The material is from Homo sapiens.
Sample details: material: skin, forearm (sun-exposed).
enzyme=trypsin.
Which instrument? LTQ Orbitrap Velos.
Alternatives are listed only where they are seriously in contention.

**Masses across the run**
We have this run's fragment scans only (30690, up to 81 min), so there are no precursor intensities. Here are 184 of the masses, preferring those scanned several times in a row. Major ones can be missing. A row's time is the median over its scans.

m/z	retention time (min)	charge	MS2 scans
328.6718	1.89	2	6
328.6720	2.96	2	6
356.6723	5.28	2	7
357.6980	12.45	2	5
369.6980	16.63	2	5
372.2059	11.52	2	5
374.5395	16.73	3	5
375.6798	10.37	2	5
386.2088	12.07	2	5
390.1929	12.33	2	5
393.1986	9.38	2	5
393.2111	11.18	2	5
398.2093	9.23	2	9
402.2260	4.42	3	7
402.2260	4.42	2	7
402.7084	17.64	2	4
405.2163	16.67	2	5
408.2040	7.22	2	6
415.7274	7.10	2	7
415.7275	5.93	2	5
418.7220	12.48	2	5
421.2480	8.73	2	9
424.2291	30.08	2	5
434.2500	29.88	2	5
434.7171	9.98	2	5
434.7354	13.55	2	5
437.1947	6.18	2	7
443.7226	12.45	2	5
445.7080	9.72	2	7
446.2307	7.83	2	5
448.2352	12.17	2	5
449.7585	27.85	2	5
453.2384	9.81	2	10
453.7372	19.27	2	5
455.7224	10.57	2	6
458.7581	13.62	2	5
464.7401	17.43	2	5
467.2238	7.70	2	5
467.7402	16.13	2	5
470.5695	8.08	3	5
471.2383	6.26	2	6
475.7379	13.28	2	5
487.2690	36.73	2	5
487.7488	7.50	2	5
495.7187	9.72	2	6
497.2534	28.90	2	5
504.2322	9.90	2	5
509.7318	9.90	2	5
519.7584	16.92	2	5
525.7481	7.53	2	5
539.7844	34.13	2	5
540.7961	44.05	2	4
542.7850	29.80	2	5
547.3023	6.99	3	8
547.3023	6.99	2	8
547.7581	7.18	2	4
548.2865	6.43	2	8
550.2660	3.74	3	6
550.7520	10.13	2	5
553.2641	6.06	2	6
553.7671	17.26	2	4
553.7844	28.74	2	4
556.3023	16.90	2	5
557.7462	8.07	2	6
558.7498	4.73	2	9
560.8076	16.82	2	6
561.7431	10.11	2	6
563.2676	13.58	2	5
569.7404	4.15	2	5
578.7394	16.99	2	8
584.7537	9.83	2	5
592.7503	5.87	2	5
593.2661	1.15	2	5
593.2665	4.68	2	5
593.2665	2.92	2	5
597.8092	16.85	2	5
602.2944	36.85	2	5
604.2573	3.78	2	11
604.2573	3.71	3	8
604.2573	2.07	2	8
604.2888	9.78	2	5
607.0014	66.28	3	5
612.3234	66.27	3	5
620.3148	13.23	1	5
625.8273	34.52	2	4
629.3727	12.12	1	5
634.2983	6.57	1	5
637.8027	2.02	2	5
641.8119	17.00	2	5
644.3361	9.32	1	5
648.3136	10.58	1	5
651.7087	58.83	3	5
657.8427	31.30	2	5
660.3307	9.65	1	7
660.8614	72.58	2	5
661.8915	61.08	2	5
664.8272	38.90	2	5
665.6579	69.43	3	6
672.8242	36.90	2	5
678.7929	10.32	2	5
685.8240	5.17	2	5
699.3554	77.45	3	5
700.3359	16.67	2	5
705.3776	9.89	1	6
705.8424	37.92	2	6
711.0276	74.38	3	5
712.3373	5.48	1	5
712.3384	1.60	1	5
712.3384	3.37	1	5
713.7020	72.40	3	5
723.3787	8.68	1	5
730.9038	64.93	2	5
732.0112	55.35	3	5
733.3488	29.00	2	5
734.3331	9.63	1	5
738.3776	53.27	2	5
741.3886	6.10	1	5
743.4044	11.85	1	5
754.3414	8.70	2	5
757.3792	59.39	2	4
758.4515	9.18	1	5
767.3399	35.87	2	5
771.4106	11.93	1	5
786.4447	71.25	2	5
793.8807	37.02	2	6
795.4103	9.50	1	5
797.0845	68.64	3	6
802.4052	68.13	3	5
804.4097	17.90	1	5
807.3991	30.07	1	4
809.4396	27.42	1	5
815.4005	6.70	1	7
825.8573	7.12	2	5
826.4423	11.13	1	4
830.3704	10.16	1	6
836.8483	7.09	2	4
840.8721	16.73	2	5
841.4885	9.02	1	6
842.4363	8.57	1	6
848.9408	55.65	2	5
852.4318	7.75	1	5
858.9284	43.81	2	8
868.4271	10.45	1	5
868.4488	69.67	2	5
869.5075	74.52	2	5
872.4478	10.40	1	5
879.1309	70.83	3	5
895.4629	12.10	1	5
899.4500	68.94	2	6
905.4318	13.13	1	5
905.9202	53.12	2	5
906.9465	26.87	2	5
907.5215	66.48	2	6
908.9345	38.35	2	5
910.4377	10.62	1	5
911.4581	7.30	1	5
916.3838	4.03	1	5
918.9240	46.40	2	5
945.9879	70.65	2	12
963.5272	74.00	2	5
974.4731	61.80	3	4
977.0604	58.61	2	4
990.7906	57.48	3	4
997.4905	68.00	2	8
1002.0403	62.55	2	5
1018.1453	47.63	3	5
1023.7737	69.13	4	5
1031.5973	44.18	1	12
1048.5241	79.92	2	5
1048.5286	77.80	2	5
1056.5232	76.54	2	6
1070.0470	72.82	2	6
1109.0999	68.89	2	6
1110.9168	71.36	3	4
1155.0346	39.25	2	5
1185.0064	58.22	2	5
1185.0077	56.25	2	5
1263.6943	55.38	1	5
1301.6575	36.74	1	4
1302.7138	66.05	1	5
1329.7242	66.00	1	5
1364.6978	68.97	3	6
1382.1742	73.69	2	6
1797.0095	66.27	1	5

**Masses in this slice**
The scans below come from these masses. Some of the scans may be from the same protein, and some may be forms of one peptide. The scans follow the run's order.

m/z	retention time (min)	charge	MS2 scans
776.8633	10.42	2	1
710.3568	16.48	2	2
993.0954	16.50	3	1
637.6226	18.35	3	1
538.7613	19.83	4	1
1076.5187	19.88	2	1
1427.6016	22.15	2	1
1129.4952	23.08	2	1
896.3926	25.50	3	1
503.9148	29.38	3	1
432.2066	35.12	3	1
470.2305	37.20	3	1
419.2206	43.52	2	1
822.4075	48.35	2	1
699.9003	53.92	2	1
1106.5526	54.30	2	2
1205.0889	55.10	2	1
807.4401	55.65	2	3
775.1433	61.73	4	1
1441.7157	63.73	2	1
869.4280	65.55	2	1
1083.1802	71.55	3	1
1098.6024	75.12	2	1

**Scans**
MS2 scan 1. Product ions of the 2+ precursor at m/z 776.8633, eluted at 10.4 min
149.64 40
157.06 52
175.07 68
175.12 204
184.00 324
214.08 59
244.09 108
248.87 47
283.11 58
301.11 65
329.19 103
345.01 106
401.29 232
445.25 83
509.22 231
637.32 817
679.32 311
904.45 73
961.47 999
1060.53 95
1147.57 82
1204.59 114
Ranking:
1. SSSSGSVGESSSK[+57.0215]GPR - medium, 70%
From: Keratin, type I cytoskeletal 10 (KRT10, P13645) (or a close relative), if the peptide is right
Labelled peaks:
m/z 157.06: b2-18
m/z 175.07: b2
m/z 175.12: y1
m/z 244.09: b3-18
m/z 329.19: y3
m/z 637.32: y13-18^2
m/z 904.45: y8
m/z 961.47: y9
m/z 1060.53: y10
m/z 1147.57: y11
m/z 1204.59: y12

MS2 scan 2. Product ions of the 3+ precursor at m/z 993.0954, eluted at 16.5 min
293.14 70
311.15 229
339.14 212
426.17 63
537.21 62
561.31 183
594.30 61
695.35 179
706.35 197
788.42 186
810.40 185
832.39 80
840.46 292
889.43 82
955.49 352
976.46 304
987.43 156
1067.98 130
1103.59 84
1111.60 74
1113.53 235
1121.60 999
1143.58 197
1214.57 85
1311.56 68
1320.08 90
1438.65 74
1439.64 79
Ranking:
1. GSGHSESSDSEVHSGVSHTHSGHTYGQAR - fairly high, 90%
From: Filaggrin-2 (FLG2, Q5D862)
Labelled peaks:
m/z 311.15: a4
m/z 339.14: b4
m/z 426.17: b5
m/z 537.21: b6-18
m/z 594.30: y5
m/z 695.35: y6
m/z 832.39: y7
m/z 889.43: y8
m/z 976.46: y9
m/z 987.43: precursor-17^3
m/z 1113.53: y10
m/z 1214.57: y11
m/z 1311.56: y25-17^2
m/z 1320.08: y25^2
m/z 1438.65: y13
m/z 1439.64: y13 M+1

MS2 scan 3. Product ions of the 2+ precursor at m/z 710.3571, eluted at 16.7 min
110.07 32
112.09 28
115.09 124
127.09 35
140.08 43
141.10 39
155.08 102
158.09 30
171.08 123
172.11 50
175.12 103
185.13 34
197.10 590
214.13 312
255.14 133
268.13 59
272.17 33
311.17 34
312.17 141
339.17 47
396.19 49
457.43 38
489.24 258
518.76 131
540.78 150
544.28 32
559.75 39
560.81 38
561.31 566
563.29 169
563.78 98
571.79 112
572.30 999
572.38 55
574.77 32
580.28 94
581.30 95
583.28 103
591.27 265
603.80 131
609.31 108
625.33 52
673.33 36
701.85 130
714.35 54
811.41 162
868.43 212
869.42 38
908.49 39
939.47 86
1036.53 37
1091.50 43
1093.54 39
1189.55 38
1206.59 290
Ranking:
1. [+42.0106]-QPASAKWYDRR - fairly high, 95%
From: Prostaglandin E synthase 3 (PTGES3, Q15185)
Labelled peaks:
m/z 112.09: imm(R-17)
m/z 158.09: y1-17
m/z 171.08: b1
m/z 175.12: y1
m/z 268.13: b2
m/z 311.17: a3
m/z 339.17: b3
m/z 489.24: y7-17^2
m/z 609.31: y4
m/z 625.33: b6
m/z 701.85: precursor-17^2
m/z 811.41: b7

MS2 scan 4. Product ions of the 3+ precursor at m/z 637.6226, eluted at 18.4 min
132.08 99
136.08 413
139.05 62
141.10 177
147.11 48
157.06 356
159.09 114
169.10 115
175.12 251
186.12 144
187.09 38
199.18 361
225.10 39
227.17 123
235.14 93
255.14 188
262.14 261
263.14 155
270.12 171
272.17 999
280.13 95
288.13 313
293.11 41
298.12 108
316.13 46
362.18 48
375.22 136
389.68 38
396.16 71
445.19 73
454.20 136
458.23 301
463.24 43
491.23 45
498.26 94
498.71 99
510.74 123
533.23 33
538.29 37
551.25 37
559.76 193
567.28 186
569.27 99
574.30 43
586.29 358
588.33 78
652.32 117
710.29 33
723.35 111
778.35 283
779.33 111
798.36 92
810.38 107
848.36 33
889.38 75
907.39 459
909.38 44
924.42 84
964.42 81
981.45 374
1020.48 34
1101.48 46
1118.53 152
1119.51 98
Ranking:
1. EWYEK[+57.0215]HGNSHQGEPR - fairly high, 90%
From: Keratin, type I cytoskeletal 10 (KRT10, P13645) (or a close relative)
Labelled peaks:
m/z 136.08: imm(Y)
m/z 159.09: imm(W)
m/z 175.12: y1
m/z 225.10: int SH
m/z 255.14: y2-17
m/z 272.17: y2
m/z 288.13: a2
m/z 293.11: int YE
m/z 298.12: b2-18
m/z 316.13: b2
m/z 362.18: y6^2
m/z 396.16: int HGNS
m/z 454.20: y8-17^2
m/z 458.23: y4
m/z 491.23: y9^2
m/z 559.76: y10^2
m/z 569.27: y5-17
m/z 586.29: y5
m/z 652.32: y11^2
m/z 723.35: y6
m/z 798.36: y13^2
m/z 810.38: y7
m/z 907.39: y8-17
m/z 924.42: y8
m/z 964.42: y9-17
m/z 981.45: y9
m/z 1101.48: b8

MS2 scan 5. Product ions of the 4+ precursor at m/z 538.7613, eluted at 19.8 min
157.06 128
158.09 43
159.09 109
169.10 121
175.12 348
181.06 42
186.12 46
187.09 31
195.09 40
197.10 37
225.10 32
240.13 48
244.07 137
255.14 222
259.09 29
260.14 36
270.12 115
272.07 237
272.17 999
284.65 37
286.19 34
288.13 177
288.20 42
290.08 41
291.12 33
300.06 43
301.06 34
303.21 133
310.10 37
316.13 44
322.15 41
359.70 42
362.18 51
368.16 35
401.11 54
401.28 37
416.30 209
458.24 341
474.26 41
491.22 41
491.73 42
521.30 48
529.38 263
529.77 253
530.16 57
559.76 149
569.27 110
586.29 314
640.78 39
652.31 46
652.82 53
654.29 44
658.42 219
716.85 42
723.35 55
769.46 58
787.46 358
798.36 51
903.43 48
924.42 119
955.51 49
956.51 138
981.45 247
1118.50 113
Against scan 4, this peptide measures about 241.17 Da heavier. The peaks in common include that scan's y6, y6^2, y8, y9, y9^2, y10^2, y11^2 and y13^2.
Ranking:
1. IKEWYEK[+57.0215]HGNSHQGEPR - fairly high, 85%
From: Keratin, type I cytoskeletal 10 (KRT10, P13645) (or a close relative)
Labelled peaks:
m/z 158.09: y1-17
m/z 159.09: imm(W)
m/z 175.12: y1
m/z 195.09: int HG
m/z 197.10: int SH-28
m/z 225.10: int SH
m/z 255.14: y2-17
m/z 272.17: y2
m/z 284.65: y5-18^2
m/z 288.13: int EW-28
m/z 316.13: int EW
m/z 362.18: y6^2
m/z 458.24: y4
m/z 491.22: y9^2
m/z 559.76: y10^2
m/z 569.27: y5-17
m/z 586.29: y5
m/z 652.31: y11^2
m/z 652.82: y11^2 M+1
m/z 723.35: y6
m/z 798.36: y13^2
m/z 924.42: y8
m/z 981.45: y9
m/z 1118.50: y10

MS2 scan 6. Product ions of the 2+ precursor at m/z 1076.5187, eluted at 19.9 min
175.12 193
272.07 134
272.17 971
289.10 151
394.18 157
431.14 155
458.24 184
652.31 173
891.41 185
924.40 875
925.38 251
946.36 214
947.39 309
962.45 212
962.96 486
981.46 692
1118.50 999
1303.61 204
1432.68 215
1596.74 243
The same neutral mass as scan 5, in a different charge state and at about the same time. The peaks in common include that scan's y1, y2, y4, y9, y10 and y11^2.
Ranking:
1. IKEWYEK[+57.0215]HGNSHQGEPR - medium, 75%
From: Keratin, type I cytoskeletal 10 (KRT10, P13645) (or a close relative), if the peptide is right
Labelled peaks:
m/z 175.12: y1
m/z 272.17: y2
m/z 458.24: y4
m/z 652.31: y11^2
m/z 891.41: y14^2
m/z 981.46: y9
m/z 1118.50: y10
m/z 1303.61: y11
m/z 1432.68: y12

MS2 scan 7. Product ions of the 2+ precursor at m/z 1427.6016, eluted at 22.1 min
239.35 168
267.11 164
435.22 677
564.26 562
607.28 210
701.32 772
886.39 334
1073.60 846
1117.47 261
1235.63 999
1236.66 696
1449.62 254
Ranking:
1. SGSGQSSGFGQHGSGSGQSSGFGQHESGSGK - low, 60%
From: Filaggrin-2 (FLG2, Q5D862), if the peptide is right
Labelled peaks:
m/z 267.11: int HE
m/z 435.22: y5
m/z 564.26: y6
m/z 701.32: y7
m/z 886.39: y9
m/z 1117.47: b12
m/z 1449.62: y15

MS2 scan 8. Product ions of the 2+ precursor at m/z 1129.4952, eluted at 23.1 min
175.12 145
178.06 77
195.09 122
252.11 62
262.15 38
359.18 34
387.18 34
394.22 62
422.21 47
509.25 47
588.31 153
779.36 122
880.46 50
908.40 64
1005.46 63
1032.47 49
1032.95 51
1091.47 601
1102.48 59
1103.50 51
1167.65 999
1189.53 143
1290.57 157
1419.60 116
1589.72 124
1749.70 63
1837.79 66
Ranking:
1. GHGGLSC[+57.0215]GLETSGHESNSTQSR - high, 99%
From: Filaggrin-2 (FLG2, Q5D862)
Labelled peaks:
m/z 175.12: y1
m/z 195.09: b2
m/z 252.11: b3
m/z 262.15: y2
m/z 394.22: a5
m/z 422.21: b5
m/z 509.25: b6
m/z 779.36: y7
m/z 908.40: y8
m/z 1032.47: y20^2
m/z 1102.48: y10
m/z 1189.53: y11
m/z 1290.57: y12
m/z 1419.60: y13
m/z 1589.72: y15
m/z 1749.70: b18-18

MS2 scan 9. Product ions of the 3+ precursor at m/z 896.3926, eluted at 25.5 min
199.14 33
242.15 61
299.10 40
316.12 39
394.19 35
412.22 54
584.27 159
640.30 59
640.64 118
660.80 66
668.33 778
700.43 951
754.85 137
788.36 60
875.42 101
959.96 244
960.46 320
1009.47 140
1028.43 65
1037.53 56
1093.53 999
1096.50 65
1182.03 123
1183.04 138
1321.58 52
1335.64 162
Ranking: no confident match

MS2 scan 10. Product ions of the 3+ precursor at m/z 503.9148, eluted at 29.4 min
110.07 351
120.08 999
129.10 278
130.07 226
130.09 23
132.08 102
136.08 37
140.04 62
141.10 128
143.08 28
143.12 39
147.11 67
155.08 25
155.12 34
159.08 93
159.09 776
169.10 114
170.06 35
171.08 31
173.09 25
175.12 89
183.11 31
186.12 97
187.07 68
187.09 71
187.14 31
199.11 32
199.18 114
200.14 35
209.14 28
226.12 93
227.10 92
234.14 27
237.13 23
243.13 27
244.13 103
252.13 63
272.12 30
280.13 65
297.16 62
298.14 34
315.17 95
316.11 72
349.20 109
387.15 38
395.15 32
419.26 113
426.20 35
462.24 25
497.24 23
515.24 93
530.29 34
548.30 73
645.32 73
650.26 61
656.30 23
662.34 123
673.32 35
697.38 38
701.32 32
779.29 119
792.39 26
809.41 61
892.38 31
Ranking:
1. KDAEAWFNEK[+57.0215]SK - medium, 75%
From: Keratin, type I cytoskeletal 10 (KRT10, P13645) (or a close relative), if the peptide is right
Labelled peaks:
m/z 120.08: imm(F)
m/z 129.10: y1-18
m/z 130.09: y1-17
m/z 147.11: y1
m/z 159.08: int DA-28
m/z 159.09: imm(W)
m/z 187.07: int DA
m/z 226.12: b2-18
m/z 227.10: b2-17
m/z 234.14: y2
m/z 244.13: b2
m/z 272.12: int AEA
m/z 297.16: b3-18
m/z 298.14: b3-17
m/z 315.17: b3
m/z 316.11: int DAE
m/z 387.15: int DAEA
m/z 419.26: y3
m/z 426.20: b4-18
m/z 497.24: b5-18
m/z 515.24: b5
m/z 530.29: y4-18
m/z 548.30: y4
m/z 645.32: y5-17
m/z 662.34: y5
m/z 673.32: a6
m/z 701.32: b6
m/z 792.39: y6-17
m/z 809.41: y6

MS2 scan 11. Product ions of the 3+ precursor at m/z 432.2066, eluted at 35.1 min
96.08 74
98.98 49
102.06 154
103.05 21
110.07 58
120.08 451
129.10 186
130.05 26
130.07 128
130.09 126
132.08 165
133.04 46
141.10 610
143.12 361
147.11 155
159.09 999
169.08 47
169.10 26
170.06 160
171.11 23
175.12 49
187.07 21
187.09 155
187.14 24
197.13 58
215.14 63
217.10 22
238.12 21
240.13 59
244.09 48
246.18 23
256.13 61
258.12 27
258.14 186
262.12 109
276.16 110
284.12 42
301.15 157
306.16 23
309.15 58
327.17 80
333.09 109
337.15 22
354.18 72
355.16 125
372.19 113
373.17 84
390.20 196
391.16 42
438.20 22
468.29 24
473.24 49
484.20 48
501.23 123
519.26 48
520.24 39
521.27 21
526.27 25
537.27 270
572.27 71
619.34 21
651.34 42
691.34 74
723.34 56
Ranking:
1. [+57.0215]-KDAEAWFNEK - low, 55%
2. K[+57.0215]DAEAWFNEK - very low, 20%
The peaks do not settle the modification site.
From: Keratin, type I cytoskeletal 10 (KRT10, P13645) (or a close relative), if the peptide is right
Labelled peaks (best match):
m/z 102.06: imm(E)
m/z 120.08: imm(F)
m/z 129.10: y1-18
m/z 130.09: y1-17
m/z 147.11: y1
m/z 159.09: imm(W)
m/z 187.07: int DA
m/z 244.09: int NE
m/z 258.12: int AW
m/z 258.14: y2-18
m/z 262.12: int FN
m/z 276.16: y2
m/z 284.12: b2-17
m/z 301.15: b2
m/z 354.18: b3-18
m/z 355.16: b3-17
m/z 372.19: b3
m/z 373.17: y3-17
m/z 390.20: y3
m/z 391.16: int FNE
m/z 473.24: a4
m/z 484.20: b4-17
m/z 501.23: b4
m/z 520.24: y4-17
m/z 537.27: y4
m/z 572.27: b5
m/z 723.34: y5

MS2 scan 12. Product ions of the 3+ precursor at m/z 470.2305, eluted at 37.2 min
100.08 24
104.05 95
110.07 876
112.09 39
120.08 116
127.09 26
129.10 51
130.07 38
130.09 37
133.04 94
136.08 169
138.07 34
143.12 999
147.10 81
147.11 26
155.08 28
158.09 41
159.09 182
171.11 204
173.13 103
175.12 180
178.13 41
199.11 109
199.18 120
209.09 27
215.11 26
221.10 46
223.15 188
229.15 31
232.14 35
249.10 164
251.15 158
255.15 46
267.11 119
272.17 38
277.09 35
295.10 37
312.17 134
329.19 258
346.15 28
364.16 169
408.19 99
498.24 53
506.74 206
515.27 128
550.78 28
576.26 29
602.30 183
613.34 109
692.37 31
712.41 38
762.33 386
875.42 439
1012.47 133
Ranking:
1. AVPEHLC[+57.0215]SWGPR - high, 99%
From: ADAMTS-like protein 1 (ADAMTSL1, Q8N6G6)
Labelled peaks:
m/z 110.07: imm(H)
m/z 112.09: imm(R-17)
m/z 127.09: int GP-28
m/z 133.04: imm(C(cam))
m/z 143.12: a2
m/z 155.08: int GP
m/z 158.09: y1-17
m/z 159.09: imm(W)
m/z 171.11: b2
m/z 175.12: y1
m/z 223.15: int HL-28
m/z 249.10: int EH-18
m/z 251.15: int HL
m/z 255.15: y2-17
m/z 267.11: int EH
m/z 272.17: y2
m/z 312.17: y3-17
m/z 329.19: y3
m/z 346.15: int PEH-18
m/z 364.16: int PEH
m/z 498.24: y4-17
m/z 506.74: y8^2
m/z 515.27: y4
m/z 602.30: y5
m/z 762.33: y6
m/z 875.42: y7
m/z 1012.47: y8

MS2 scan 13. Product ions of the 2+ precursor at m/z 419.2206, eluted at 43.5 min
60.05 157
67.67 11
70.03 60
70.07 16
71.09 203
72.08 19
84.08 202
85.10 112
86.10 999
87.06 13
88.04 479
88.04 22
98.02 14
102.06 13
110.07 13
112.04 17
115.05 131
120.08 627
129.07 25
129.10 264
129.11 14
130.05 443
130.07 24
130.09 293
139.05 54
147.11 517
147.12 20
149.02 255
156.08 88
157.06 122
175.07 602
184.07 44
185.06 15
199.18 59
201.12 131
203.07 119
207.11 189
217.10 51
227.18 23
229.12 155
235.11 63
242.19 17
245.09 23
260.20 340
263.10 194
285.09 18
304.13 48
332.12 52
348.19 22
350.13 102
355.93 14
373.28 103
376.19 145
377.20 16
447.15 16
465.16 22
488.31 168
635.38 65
Ranking:
1. DSFDIIK - high, 99%
From: Fibulin-1 (FBLN1, P23142)
Labelled peaks:
m/z 60.05: imm(S)
m/z 84.08: imm(K-17)
m/z 86.10: imm(L/I)
m/z 88.04: a1
m/z 120.08: imm(F)
m/z 129.10: y1-18
m/z 130.09: y1-17
m/z 147.11: y1
m/z 175.07: a2
m/z 185.06: b2-18
m/z 199.18: int II-28
m/z 201.12: int DI-28
m/z 203.07: b2
m/z 207.11: int SF-28
m/z 217.10: int SF-18
m/z 227.18: int II
m/z 229.12: int DI
m/z 235.11: int SF
m/z 242.19: y2-18
m/z 260.20: y2
m/z 263.10: int FD
m/z 332.12: b3-18
m/z 350.13: b3
m/z 373.28: y3
m/z 376.19: int FDI
m/z 447.15: b4-18
m/z 465.16: b4
m/z 488.31: y4
m/z 635.38: y5

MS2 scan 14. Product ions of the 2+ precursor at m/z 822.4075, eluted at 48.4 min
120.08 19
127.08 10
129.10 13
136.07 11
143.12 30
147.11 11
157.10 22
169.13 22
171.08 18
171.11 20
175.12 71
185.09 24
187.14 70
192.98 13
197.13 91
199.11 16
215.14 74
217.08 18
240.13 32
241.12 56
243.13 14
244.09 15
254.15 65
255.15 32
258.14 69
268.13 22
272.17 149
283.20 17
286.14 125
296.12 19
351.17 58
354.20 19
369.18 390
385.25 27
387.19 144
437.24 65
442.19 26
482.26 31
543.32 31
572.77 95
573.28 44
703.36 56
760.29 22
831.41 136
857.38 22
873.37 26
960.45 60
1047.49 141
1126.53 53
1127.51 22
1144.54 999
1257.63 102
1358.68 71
Ranking:
1. DGITLPSEQC[+57.0215]SALPR - high, 99%
From: ADAMTS-like protein 1 (ADAMTSL1, Q8N6G6)
Labelled peaks:
m/z 143.12: int GI-28
m/z 157.10: int PS-28
m/z 171.11: int GI
m/z 175.12: y1
m/z 185.09: int PS
m/z 187.14: int IT-28
m/z 197.13: int IT-18
m/z 215.14: int IT
m/z 217.08: int SE
m/z 255.15: y2-17
m/z 258.14: a3
m/z 268.13: b3-18
m/z 272.17: y2
m/z 286.14: b3
m/z 369.18: b4-18
m/z 385.25: y3
m/z 387.19: b4
m/z 442.19: int PSEQ
m/z 482.26: b5-18
m/z 543.32: y5
m/z 572.77: y10^2
m/z 703.36: y6
m/z 831.41: y7
m/z 960.45: y8
m/z 1047.49: y9
m/z 1126.53: y10-18
m/z 1127.51: y10-17
m/z 1144.54: y10
m/z 1257.63: y11
m/z 1358.68: y12

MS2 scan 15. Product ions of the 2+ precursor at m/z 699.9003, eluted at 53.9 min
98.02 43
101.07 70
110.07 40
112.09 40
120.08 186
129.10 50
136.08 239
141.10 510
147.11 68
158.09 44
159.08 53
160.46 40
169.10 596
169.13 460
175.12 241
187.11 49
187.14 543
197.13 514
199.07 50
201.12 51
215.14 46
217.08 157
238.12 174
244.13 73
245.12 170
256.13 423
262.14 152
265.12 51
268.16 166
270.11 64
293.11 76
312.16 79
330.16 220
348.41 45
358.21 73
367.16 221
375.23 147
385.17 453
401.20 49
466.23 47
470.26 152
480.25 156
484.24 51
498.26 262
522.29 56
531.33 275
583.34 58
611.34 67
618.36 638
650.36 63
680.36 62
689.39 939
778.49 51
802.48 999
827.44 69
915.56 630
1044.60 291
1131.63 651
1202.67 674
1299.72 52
Ranking:
1. VPASELLASGVLSR - high, 99%
From: Plectin (PLEC, Q15149)
Labelled peaks:
m/z 112.09: imm(R-17)
m/z 141.10: int PA-28
m/z 158.09: y1-17
m/z 159.08: int AS
m/z 169.10: int PA
m/z 169.13: a2
m/z 175.12: y1
m/z 197.13: b2
m/z 199.07: int SE-18
m/z 201.12: int LS
m/z 217.08: int SE
m/z 238.12: int PAS-18
m/z 244.13: int SGV
m/z 245.12: y2-17
m/z 256.13: int PAS
m/z 268.16: b3
m/z 312.16: int SEL-18
m/z 330.16: int SEL
m/z 358.21: y3-17
m/z 375.23: y3
m/z 385.17: int PASE
m/z 401.20: int ASEL
m/z 466.23: b5-18
m/z 484.24: b5
m/z 498.26: int PASEL
m/z 531.33: y5
m/z 611.34: int PASELL
m/z 618.36: y6
m/z 650.36: y13^2
m/z 689.39: y7
m/z 802.48: y8
m/z 915.56: y9
m/z 1044.60: y10
m/z 1131.63: y11
m/z 1202.67: y12
m/z 1299.72: y13

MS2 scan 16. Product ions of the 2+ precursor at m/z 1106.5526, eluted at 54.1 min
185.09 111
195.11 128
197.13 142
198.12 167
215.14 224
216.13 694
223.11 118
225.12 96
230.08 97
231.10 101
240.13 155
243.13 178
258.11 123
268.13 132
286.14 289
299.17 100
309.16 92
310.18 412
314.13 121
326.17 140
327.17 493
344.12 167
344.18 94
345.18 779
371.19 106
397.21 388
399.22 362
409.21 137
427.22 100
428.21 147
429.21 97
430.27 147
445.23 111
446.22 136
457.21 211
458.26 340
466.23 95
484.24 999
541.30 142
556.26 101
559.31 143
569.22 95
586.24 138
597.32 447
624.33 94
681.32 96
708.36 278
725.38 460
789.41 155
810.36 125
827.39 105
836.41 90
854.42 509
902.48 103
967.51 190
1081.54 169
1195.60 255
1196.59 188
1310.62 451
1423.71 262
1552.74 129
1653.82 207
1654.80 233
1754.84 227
Ranking:
1. SKELTTEIDNNIEQISSYK - high, 99%
From: Keratin, type I cytoskeletal 10 (KRT10, P13645) (or a close relative)
Labelled peaks:
m/z 197.13: int LT-18
m/z 198.12: b2-18
m/z 215.14: int LT
m/z 216.13: b2
m/z 225.12: int EL-18
m/z 230.08: int DN
m/z 231.10: int TE
m/z 243.13: int EL
m/z 258.11: int EQ
m/z 310.18: y2
m/z 326.17: int ELT-18
m/z 327.17: b3-18
m/z 344.12: int DNN
m/z 344.18: int ELT
m/z 345.18: b3
m/z 371.19: int IEQ
m/z 397.21: y3
m/z 430.27: a4
m/z 445.23: int ELTT
m/z 457.21: int IDNN
m/z 458.26: b4
m/z 466.23: y4-18
m/z 484.24: y4
m/z 541.30: b5-18
m/z 559.31: b5
m/z 597.32: y5
m/z 708.36: y6-17
m/z 725.38: y6
m/z 789.41: b7
m/z 827.39: y14^2
m/z 836.41: y7-18
m/z 854.42: y7
m/z 902.48: b8
m/z 967.51: y8
m/z 1081.54: y9
m/z 1195.60: y10
m/z 1310.62: y11
m/z 1423.71: y12
m/z 1552.74: y13
m/z 1754.84: y15

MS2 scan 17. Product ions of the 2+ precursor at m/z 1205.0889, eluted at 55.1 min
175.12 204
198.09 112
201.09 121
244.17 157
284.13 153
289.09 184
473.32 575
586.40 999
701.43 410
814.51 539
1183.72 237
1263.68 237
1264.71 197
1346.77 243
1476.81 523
Ranking:
1. AETEC[+57.0215]QNTEYQQLLDIK[+57.0215]IR - low, 40%
From: Keratin, type I cytoskeletal 10 (KRT10, P13645) (or a close relative), if the peptide is right
Labelled peaks:
m/z 175.12: y1
m/z 201.09: b2
m/z 284.13: b3-18
m/z 289.09: int C[+57.0215]Q
m/z 473.32: y3
m/z 586.40: y4
m/z 701.43: y5
m/z 814.51: y6
m/z 1183.72: y9
m/z 1346.77: y10

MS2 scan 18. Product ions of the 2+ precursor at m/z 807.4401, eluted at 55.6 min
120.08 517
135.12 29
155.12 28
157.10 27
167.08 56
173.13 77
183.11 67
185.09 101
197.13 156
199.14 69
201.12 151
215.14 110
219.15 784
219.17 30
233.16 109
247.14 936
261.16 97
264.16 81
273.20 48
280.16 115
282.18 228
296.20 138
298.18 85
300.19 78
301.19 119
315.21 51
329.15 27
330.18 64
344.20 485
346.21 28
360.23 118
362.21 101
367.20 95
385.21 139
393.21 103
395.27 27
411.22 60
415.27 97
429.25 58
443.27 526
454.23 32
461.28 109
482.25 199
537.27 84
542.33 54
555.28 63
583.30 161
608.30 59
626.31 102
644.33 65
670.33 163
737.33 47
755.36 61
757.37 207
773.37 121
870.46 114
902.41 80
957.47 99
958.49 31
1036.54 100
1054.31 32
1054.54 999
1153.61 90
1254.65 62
Ranking:
1. VFLTVPSLSSTAEEK[+6.0201] - high, 99%
From: Laminin subunit alpha-4 (LAMA4, Q16363)
Labelled peaks:
m/z 120.08: imm(F)
m/z 135.12: y1-18
m/z 157.10: int PS-28
m/z 167.08: int PS-18
m/z 173.13: int TV-28
m/z 183.11: int TV-18
m/z 185.09: int PS
m/z 197.13: int VP
m/z 201.12: int TV
m/z 215.14: int LT
m/z 219.15: a2
m/z 233.16: int FL-28
m/z 247.14: b2
m/z 261.16: int FL
m/z 264.16: y2-18
m/z 280.16: int TVP-18
m/z 282.18: y2
m/z 298.18: int TVP
m/z 344.20: int FLT-18
m/z 360.23: b3
m/z 362.21: int FLT
m/z 385.21: int TVPS
m/z 393.21: y3-18
m/z 411.22: y3
m/z 443.27: b4-18
m/z 461.28: b4
m/z 482.25: y4
m/z 542.33: b5-18
m/z 583.30: y5
m/z 670.33: y6
m/z 757.37: y7
m/z 870.46: y8
m/z 957.47: y9
m/z 1054.54: y10
m/z 1153.61: y11
m/z 1254.65: y12

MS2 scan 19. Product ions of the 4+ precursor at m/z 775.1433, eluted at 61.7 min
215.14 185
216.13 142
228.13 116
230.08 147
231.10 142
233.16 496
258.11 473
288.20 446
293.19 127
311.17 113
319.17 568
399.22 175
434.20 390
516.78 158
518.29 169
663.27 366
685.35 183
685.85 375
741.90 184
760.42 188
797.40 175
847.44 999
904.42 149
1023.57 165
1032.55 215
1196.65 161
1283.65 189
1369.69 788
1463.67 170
Ranking:
1. SKELTTEIDNNIEQISSYK[+57.0215]SEITELR - low, 40%
From: Keratin, type I cytoskeletal 10 (KRT10, P13645) (or a close relative), if the peptide is right
Labelled peaks:
m/z 215.14: int LT
m/z 216.13: b2
m/z 230.08: int DN
m/z 231.10: int TE
m/z 258.11: int EQ
m/z 288.20: y2
m/z 399.22: y9^3
m/z 516.78: y8^2
m/z 518.29: y4
m/z 685.35: y11^2
m/z 741.90: y12^2
m/z 760.42: y6
m/z 797.40: y13-17^2
m/z 847.44: y7
m/z 1032.55: y8
m/z 1369.69: y11

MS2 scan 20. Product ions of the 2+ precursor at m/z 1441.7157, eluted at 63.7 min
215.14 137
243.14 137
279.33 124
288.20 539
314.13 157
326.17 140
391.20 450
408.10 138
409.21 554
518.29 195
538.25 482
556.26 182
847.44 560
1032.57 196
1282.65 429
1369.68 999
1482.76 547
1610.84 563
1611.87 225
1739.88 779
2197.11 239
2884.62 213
Ranking:
1. ELTTEIDNNIEQISSYK[+57.0215]SEITELR - low, 40%
From: Keratin, type I cytoskeletal 10 (KRT10, P13645) (or a close relative), if the peptide is right
Labelled peaks:
m/z 215.14: a2
m/z 243.14: b2
m/z 288.20: y2
m/z 326.17: b3-18
m/z 518.29: y4
m/z 556.26: b5-18
m/z 847.44: y7
m/z 1032.57: y8
m/z 1282.65: y10
m/z 1369.68: y11
m/z 1482.76: y12
m/z 1610.84: y13
m/z 1739.88: y14

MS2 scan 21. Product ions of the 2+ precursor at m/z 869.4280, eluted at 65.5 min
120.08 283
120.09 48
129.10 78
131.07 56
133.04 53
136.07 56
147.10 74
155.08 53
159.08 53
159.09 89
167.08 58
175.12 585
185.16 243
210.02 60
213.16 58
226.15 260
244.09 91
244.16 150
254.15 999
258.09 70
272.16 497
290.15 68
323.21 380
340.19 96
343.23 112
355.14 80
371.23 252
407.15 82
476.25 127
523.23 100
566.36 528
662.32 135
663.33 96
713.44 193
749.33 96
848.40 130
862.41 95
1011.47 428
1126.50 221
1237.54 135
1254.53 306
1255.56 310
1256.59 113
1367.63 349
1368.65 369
Ranking:
1. ASLVIQDYWWSVDR - fairly high, 90%
From: ADAMTS-like protein 1 (ADAMTSL1, Q8N6G6)
Labelled peaks:
m/z 136.07: imm(Y)
m/z 159.08: b2
m/z 159.09: imm(W)
m/z 175.12: y1
m/z 185.16: int LV-28
m/z 213.16: int LV
m/z 244.09: int QD
m/z 244.16: a3
m/z 254.15: b3-18
m/z 272.16: b3
m/z 290.15: y2
m/z 343.23: a4
m/z 371.23: b4
m/z 407.15: int QDY
m/z 476.25: y4
m/z 662.32: y5
m/z 848.40: y6
m/z 1011.47: y7
m/z 1126.50: y8
m/z 1237.54: y9-17
m/z 1254.53: y9
m/z 1367.63: y10

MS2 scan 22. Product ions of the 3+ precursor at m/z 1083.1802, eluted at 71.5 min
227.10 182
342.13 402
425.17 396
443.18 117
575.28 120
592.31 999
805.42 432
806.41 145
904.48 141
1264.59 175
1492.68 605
Ranking:
1. KGEFSGDDSLLDLDPEDTVFYVGGVPSNFK - low, 60%
From: Laminin subunit alpha-4 (LAMA4, Q16363), if the peptide is right
Labelled peaks:
m/z 227.10: int PE
m/z 342.13: int DPE
m/z 443.18: int PEDT
m/z 575.28: b11^2
m/z 592.31: y5
m/z 805.42: y8
m/z 904.48: y9
m/z 1264.59: b12
m/z 1492.68: b14

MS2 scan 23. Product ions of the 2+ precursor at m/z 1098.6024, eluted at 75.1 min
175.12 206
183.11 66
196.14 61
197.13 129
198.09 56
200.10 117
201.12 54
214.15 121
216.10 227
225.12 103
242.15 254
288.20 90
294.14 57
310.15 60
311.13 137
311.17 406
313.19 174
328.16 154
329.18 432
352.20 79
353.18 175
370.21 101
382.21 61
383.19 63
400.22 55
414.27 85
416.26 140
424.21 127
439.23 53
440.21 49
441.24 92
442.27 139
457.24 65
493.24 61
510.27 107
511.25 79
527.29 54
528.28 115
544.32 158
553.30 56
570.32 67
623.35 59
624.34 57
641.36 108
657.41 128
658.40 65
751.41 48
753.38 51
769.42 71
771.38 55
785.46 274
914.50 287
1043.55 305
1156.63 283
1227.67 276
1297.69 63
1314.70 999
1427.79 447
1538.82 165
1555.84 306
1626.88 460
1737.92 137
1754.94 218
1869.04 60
Ranking:
1. LSQIQAQISALEEQLQQIR - high, 99%
From: Keratin, type I cytoskeletal 10 (KRT10, P13645) (or a close relative)
Labelled peaks:
m/z 175.12: y1
m/z 183.11: b2-18
m/z 198.09: int SQ-18
m/z 200.10: int QA
m/z 201.12: b2
m/z 214.15: int QI-28
m/z 216.10: int SQ
m/z 242.15: int QI
m/z 288.20: y2
m/z 311.17: b3-18
m/z 313.19: int IQA
m/z 328.16: int QAQ
m/z 329.18: b3
m/z 370.21: int QIQ
m/z 400.22: int AQIS
m/z 414.27: a4
m/z 416.26: y3
m/z 441.24: int QIQA
m/z 442.27: b4
m/z 457.24: int SQIQ
m/z 527.29: y4-17
m/z 544.32: y4
m/z 553.30: b5-17
m/z 570.32: b5
m/z 623.35: b6-18
m/z 624.34: b6-17
m/z 641.36: b6
m/z 657.41: y5
m/z 751.41: b7-18
m/z 769.42: b7
m/z 785.46: y6
m/z 914.50: y7
m/z 1043.55: y8
m/z 1156.63: y9
m/z 1227.67: y10
m/z 1314.70: y11
m/z 1427.79: y12
m/z 1538.82: y13-17
m/z 1555.84: y13
m/z 1626.88: y14
m/z 1737.92: y15-17
m/z 1754.94: y15

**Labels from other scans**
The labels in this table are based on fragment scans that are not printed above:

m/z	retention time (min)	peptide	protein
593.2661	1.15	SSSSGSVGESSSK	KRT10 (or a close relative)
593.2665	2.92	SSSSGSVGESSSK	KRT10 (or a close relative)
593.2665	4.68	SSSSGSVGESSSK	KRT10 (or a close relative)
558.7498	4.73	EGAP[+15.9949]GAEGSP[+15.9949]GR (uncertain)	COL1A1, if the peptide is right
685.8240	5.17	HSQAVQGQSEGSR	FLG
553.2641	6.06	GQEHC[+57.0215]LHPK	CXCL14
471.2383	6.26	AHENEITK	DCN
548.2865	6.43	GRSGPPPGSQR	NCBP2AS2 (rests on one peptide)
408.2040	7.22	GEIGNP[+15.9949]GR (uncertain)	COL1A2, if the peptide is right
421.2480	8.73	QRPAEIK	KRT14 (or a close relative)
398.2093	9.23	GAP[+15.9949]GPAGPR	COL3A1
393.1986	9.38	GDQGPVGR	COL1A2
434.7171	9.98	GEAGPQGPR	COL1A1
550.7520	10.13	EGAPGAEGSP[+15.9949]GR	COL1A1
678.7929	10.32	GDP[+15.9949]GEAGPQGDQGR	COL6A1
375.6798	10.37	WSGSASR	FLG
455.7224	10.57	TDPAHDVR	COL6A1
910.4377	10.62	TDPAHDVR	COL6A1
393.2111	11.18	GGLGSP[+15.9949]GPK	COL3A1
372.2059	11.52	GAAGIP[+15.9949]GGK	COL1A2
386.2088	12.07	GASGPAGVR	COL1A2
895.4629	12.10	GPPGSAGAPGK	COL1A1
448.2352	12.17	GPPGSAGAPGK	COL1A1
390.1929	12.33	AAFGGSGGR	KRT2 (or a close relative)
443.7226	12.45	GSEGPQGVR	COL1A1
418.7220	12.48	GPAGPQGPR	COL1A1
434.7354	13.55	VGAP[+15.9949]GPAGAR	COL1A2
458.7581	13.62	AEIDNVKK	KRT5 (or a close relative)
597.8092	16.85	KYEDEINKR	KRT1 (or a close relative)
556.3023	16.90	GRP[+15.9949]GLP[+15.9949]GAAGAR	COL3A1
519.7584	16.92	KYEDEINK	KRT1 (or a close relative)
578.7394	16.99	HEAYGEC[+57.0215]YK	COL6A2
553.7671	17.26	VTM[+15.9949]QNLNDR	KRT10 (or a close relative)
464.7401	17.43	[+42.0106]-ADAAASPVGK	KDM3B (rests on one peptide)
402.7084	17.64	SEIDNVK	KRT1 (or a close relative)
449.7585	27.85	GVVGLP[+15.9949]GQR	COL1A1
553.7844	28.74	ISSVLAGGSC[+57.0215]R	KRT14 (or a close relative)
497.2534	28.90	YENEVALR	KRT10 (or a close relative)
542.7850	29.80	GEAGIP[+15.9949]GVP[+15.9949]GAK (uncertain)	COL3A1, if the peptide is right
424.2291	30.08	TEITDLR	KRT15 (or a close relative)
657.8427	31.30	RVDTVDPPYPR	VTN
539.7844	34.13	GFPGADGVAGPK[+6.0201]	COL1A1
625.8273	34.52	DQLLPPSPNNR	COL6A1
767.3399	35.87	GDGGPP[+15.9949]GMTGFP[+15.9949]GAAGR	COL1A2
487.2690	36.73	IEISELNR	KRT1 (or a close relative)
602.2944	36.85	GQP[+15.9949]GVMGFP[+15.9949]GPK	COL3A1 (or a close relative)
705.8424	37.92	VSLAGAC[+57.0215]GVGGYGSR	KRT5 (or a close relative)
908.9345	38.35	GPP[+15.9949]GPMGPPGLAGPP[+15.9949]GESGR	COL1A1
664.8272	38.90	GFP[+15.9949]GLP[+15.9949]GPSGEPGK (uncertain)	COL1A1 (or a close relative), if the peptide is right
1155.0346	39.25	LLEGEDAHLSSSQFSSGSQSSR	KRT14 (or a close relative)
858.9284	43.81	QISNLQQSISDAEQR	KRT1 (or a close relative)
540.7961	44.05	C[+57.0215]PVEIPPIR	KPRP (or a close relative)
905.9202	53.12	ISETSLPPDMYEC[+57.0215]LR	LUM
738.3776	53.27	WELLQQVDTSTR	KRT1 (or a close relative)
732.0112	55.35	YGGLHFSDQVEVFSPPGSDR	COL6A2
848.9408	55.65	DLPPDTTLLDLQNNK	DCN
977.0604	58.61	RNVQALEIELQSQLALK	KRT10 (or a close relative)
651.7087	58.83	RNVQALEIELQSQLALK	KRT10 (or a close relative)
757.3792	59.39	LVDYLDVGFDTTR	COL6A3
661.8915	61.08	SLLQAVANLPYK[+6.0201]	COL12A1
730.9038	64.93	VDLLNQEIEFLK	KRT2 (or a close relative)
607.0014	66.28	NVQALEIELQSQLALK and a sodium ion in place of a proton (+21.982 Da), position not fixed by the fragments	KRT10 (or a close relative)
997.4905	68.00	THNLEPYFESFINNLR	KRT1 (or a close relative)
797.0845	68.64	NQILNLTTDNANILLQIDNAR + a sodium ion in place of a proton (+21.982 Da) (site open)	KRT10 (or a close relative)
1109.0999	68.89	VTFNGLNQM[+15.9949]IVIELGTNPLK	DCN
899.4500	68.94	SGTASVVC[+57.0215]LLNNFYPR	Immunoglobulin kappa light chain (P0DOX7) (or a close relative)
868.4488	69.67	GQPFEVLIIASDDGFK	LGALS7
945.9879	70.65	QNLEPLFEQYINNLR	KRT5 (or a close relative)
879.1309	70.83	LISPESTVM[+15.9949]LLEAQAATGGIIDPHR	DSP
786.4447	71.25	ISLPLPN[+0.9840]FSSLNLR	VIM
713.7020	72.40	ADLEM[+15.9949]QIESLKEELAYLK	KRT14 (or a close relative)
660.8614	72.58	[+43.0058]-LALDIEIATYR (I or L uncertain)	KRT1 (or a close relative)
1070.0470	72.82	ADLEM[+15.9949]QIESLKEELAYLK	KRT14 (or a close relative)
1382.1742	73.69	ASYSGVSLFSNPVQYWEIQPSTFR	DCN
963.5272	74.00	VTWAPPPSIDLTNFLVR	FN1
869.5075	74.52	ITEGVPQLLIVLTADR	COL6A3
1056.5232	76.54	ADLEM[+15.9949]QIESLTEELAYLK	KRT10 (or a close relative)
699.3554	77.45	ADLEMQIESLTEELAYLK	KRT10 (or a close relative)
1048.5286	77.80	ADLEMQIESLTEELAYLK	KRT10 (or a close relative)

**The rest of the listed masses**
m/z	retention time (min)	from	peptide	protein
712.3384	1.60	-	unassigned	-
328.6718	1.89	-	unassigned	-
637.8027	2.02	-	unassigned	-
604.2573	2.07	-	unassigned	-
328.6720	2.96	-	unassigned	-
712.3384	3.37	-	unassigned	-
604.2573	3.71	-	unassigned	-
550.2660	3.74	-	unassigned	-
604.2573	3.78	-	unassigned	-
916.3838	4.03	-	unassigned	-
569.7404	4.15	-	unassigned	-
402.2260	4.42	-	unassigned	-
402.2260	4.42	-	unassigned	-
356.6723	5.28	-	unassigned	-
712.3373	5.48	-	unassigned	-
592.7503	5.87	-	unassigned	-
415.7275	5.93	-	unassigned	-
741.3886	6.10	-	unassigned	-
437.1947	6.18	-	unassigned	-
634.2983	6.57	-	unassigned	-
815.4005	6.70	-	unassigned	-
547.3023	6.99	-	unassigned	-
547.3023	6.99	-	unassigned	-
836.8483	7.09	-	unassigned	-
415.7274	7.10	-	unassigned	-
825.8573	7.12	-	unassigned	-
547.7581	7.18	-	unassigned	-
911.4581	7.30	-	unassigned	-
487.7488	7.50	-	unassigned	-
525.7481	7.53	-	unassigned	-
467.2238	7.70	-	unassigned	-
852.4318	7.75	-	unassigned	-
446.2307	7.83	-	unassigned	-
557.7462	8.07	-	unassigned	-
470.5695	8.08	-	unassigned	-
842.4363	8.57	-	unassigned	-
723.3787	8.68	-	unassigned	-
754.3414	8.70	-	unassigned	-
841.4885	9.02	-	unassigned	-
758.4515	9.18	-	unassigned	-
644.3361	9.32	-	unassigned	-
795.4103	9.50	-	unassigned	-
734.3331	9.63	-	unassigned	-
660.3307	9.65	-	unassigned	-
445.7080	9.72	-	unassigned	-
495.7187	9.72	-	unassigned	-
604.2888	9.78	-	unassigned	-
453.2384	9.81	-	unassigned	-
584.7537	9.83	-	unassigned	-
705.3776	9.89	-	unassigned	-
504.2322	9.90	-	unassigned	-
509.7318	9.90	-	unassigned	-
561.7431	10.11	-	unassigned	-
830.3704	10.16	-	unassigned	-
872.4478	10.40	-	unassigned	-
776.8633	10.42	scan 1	SSSSGSVGESSSK[+57.0215]GPR (uncertain)	KRT10 (or a close relative), if the peptide is right
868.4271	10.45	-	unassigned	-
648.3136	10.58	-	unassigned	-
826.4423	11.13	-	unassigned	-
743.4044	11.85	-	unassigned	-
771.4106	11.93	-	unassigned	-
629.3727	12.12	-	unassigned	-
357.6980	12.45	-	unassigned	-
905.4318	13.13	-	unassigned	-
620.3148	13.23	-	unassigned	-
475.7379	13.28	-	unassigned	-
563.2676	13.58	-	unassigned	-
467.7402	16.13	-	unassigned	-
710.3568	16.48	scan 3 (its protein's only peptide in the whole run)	[+42.0106]-QPASAKWYDRR	PTGES3 (rests on one peptide)
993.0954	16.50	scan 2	GSGHSESSDSEVHSGVSHTHSGHTYGQAR	FLG2
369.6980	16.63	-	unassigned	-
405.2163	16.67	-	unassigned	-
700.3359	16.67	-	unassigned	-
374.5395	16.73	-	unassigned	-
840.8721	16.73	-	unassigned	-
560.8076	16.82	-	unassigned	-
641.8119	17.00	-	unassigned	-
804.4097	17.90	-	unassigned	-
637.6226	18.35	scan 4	EWYEK[+57.0215]HGNSHQGEPR	KRT10 (or a close relative)
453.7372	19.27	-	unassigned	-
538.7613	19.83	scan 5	IKEWYEK[+57.0215]HGNSHQGEPR	KRT10 (or a close relative)
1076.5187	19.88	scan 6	IKEWYEK[+57.0215]HGNSHQGEPR (uncertain)	KRT10 (or a close relative), if the peptide is right
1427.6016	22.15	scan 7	SGSGQSSGFGQHGSGSGQSSGFGQHESGSGK (uncertain)	FLG2, if the peptide is right
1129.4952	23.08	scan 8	GHGGLSC[+57.0215]GLETSGHESNSTQSR	FLG2
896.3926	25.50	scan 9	unassigned	-
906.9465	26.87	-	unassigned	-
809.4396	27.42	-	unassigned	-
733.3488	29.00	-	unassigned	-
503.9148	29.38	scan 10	KDAEAWFNEK[+57.0215]SK (uncertain)	KRT10 (or a close relative), if the peptide is right
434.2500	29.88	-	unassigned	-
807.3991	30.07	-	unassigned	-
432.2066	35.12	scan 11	[+57.0215]-KDAEAWFNEK (uncertain)	KRT10 (or a close relative), if the peptide is right
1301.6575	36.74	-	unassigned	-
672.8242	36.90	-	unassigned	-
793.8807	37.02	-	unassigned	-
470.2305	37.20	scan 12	AVPEHLC[+57.0215]SWGPR	ADAMTSL1
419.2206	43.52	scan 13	DSFDIIK	FBLN1
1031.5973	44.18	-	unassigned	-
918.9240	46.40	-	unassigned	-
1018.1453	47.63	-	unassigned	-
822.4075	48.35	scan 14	DGITLPSEQC[+57.0215]SALPR	ADAMTSL1
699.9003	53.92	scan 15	VPASELLASGVLSR	PLEC
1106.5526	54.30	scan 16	SKELTTEIDNNIEQISSYK	KRT10 (or a close relative)
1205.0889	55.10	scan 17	AETEC[+57.0215]QNTEYQQLLDIK[+57.0215]IR (only a guess)	KRT10 (or a close relative), if the peptide is right
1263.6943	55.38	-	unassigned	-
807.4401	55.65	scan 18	VFLTVPSLSSTAEEK[+6.0201]	LAMA4
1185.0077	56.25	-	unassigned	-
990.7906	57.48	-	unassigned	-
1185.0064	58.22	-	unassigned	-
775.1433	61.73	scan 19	SKELTTEIDNNIEQISSYK[+57.0215]SEITELR (only a guess)	KRT10 (or a close relative), if the peptide is right
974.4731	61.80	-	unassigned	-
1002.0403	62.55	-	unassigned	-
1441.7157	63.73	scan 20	ELTTEIDNNIEQISSYK[+57.0215]SEITELR (only a guess)	KRT10 (or a close relative), if the peptide is right
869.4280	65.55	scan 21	ASLVIQDYWWSVDR	ADAMTSL1
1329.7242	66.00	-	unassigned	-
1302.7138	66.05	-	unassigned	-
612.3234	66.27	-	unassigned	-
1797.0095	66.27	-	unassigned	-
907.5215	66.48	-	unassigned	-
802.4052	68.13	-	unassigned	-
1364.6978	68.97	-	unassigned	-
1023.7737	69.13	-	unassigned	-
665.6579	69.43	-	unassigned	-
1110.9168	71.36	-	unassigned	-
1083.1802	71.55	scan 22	KGEFSGDDSLLDLDPEDTVFYVGGVPSNFK (uncertain)	LAMA4, if the peptide is right
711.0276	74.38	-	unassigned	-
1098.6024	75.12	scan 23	LSQIQAQISALEEQLQQIR	KRT10 (or a close relative)
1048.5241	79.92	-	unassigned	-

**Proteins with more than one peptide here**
- Scans 2 and 8: 2 peptides of Filaggrin-2 (FLG2, Q5D862). These scans cover residues 236-257 and 2102-2130 of its 2391 residues. Scan 7 may belong here too.
- Scans 4, 5, 16 and 23: 4 peptides of Keratin, type I cytoskeletal 10 (KRT10, P13645). These scans cover residues 178-194, 344-362 and 404-422 of its 584 residues. Scans 1, 6, 10, 11, 17, 19 and 20 may belong here too.
- Scans 12, 14 and 21: 3 peptides of ADAMTS-like protein 1 (ADAMTSL1, Q8N6G6). These scans cover residues 1482-1495, 1640-1654 and 1702-1713 of its 1762 residues.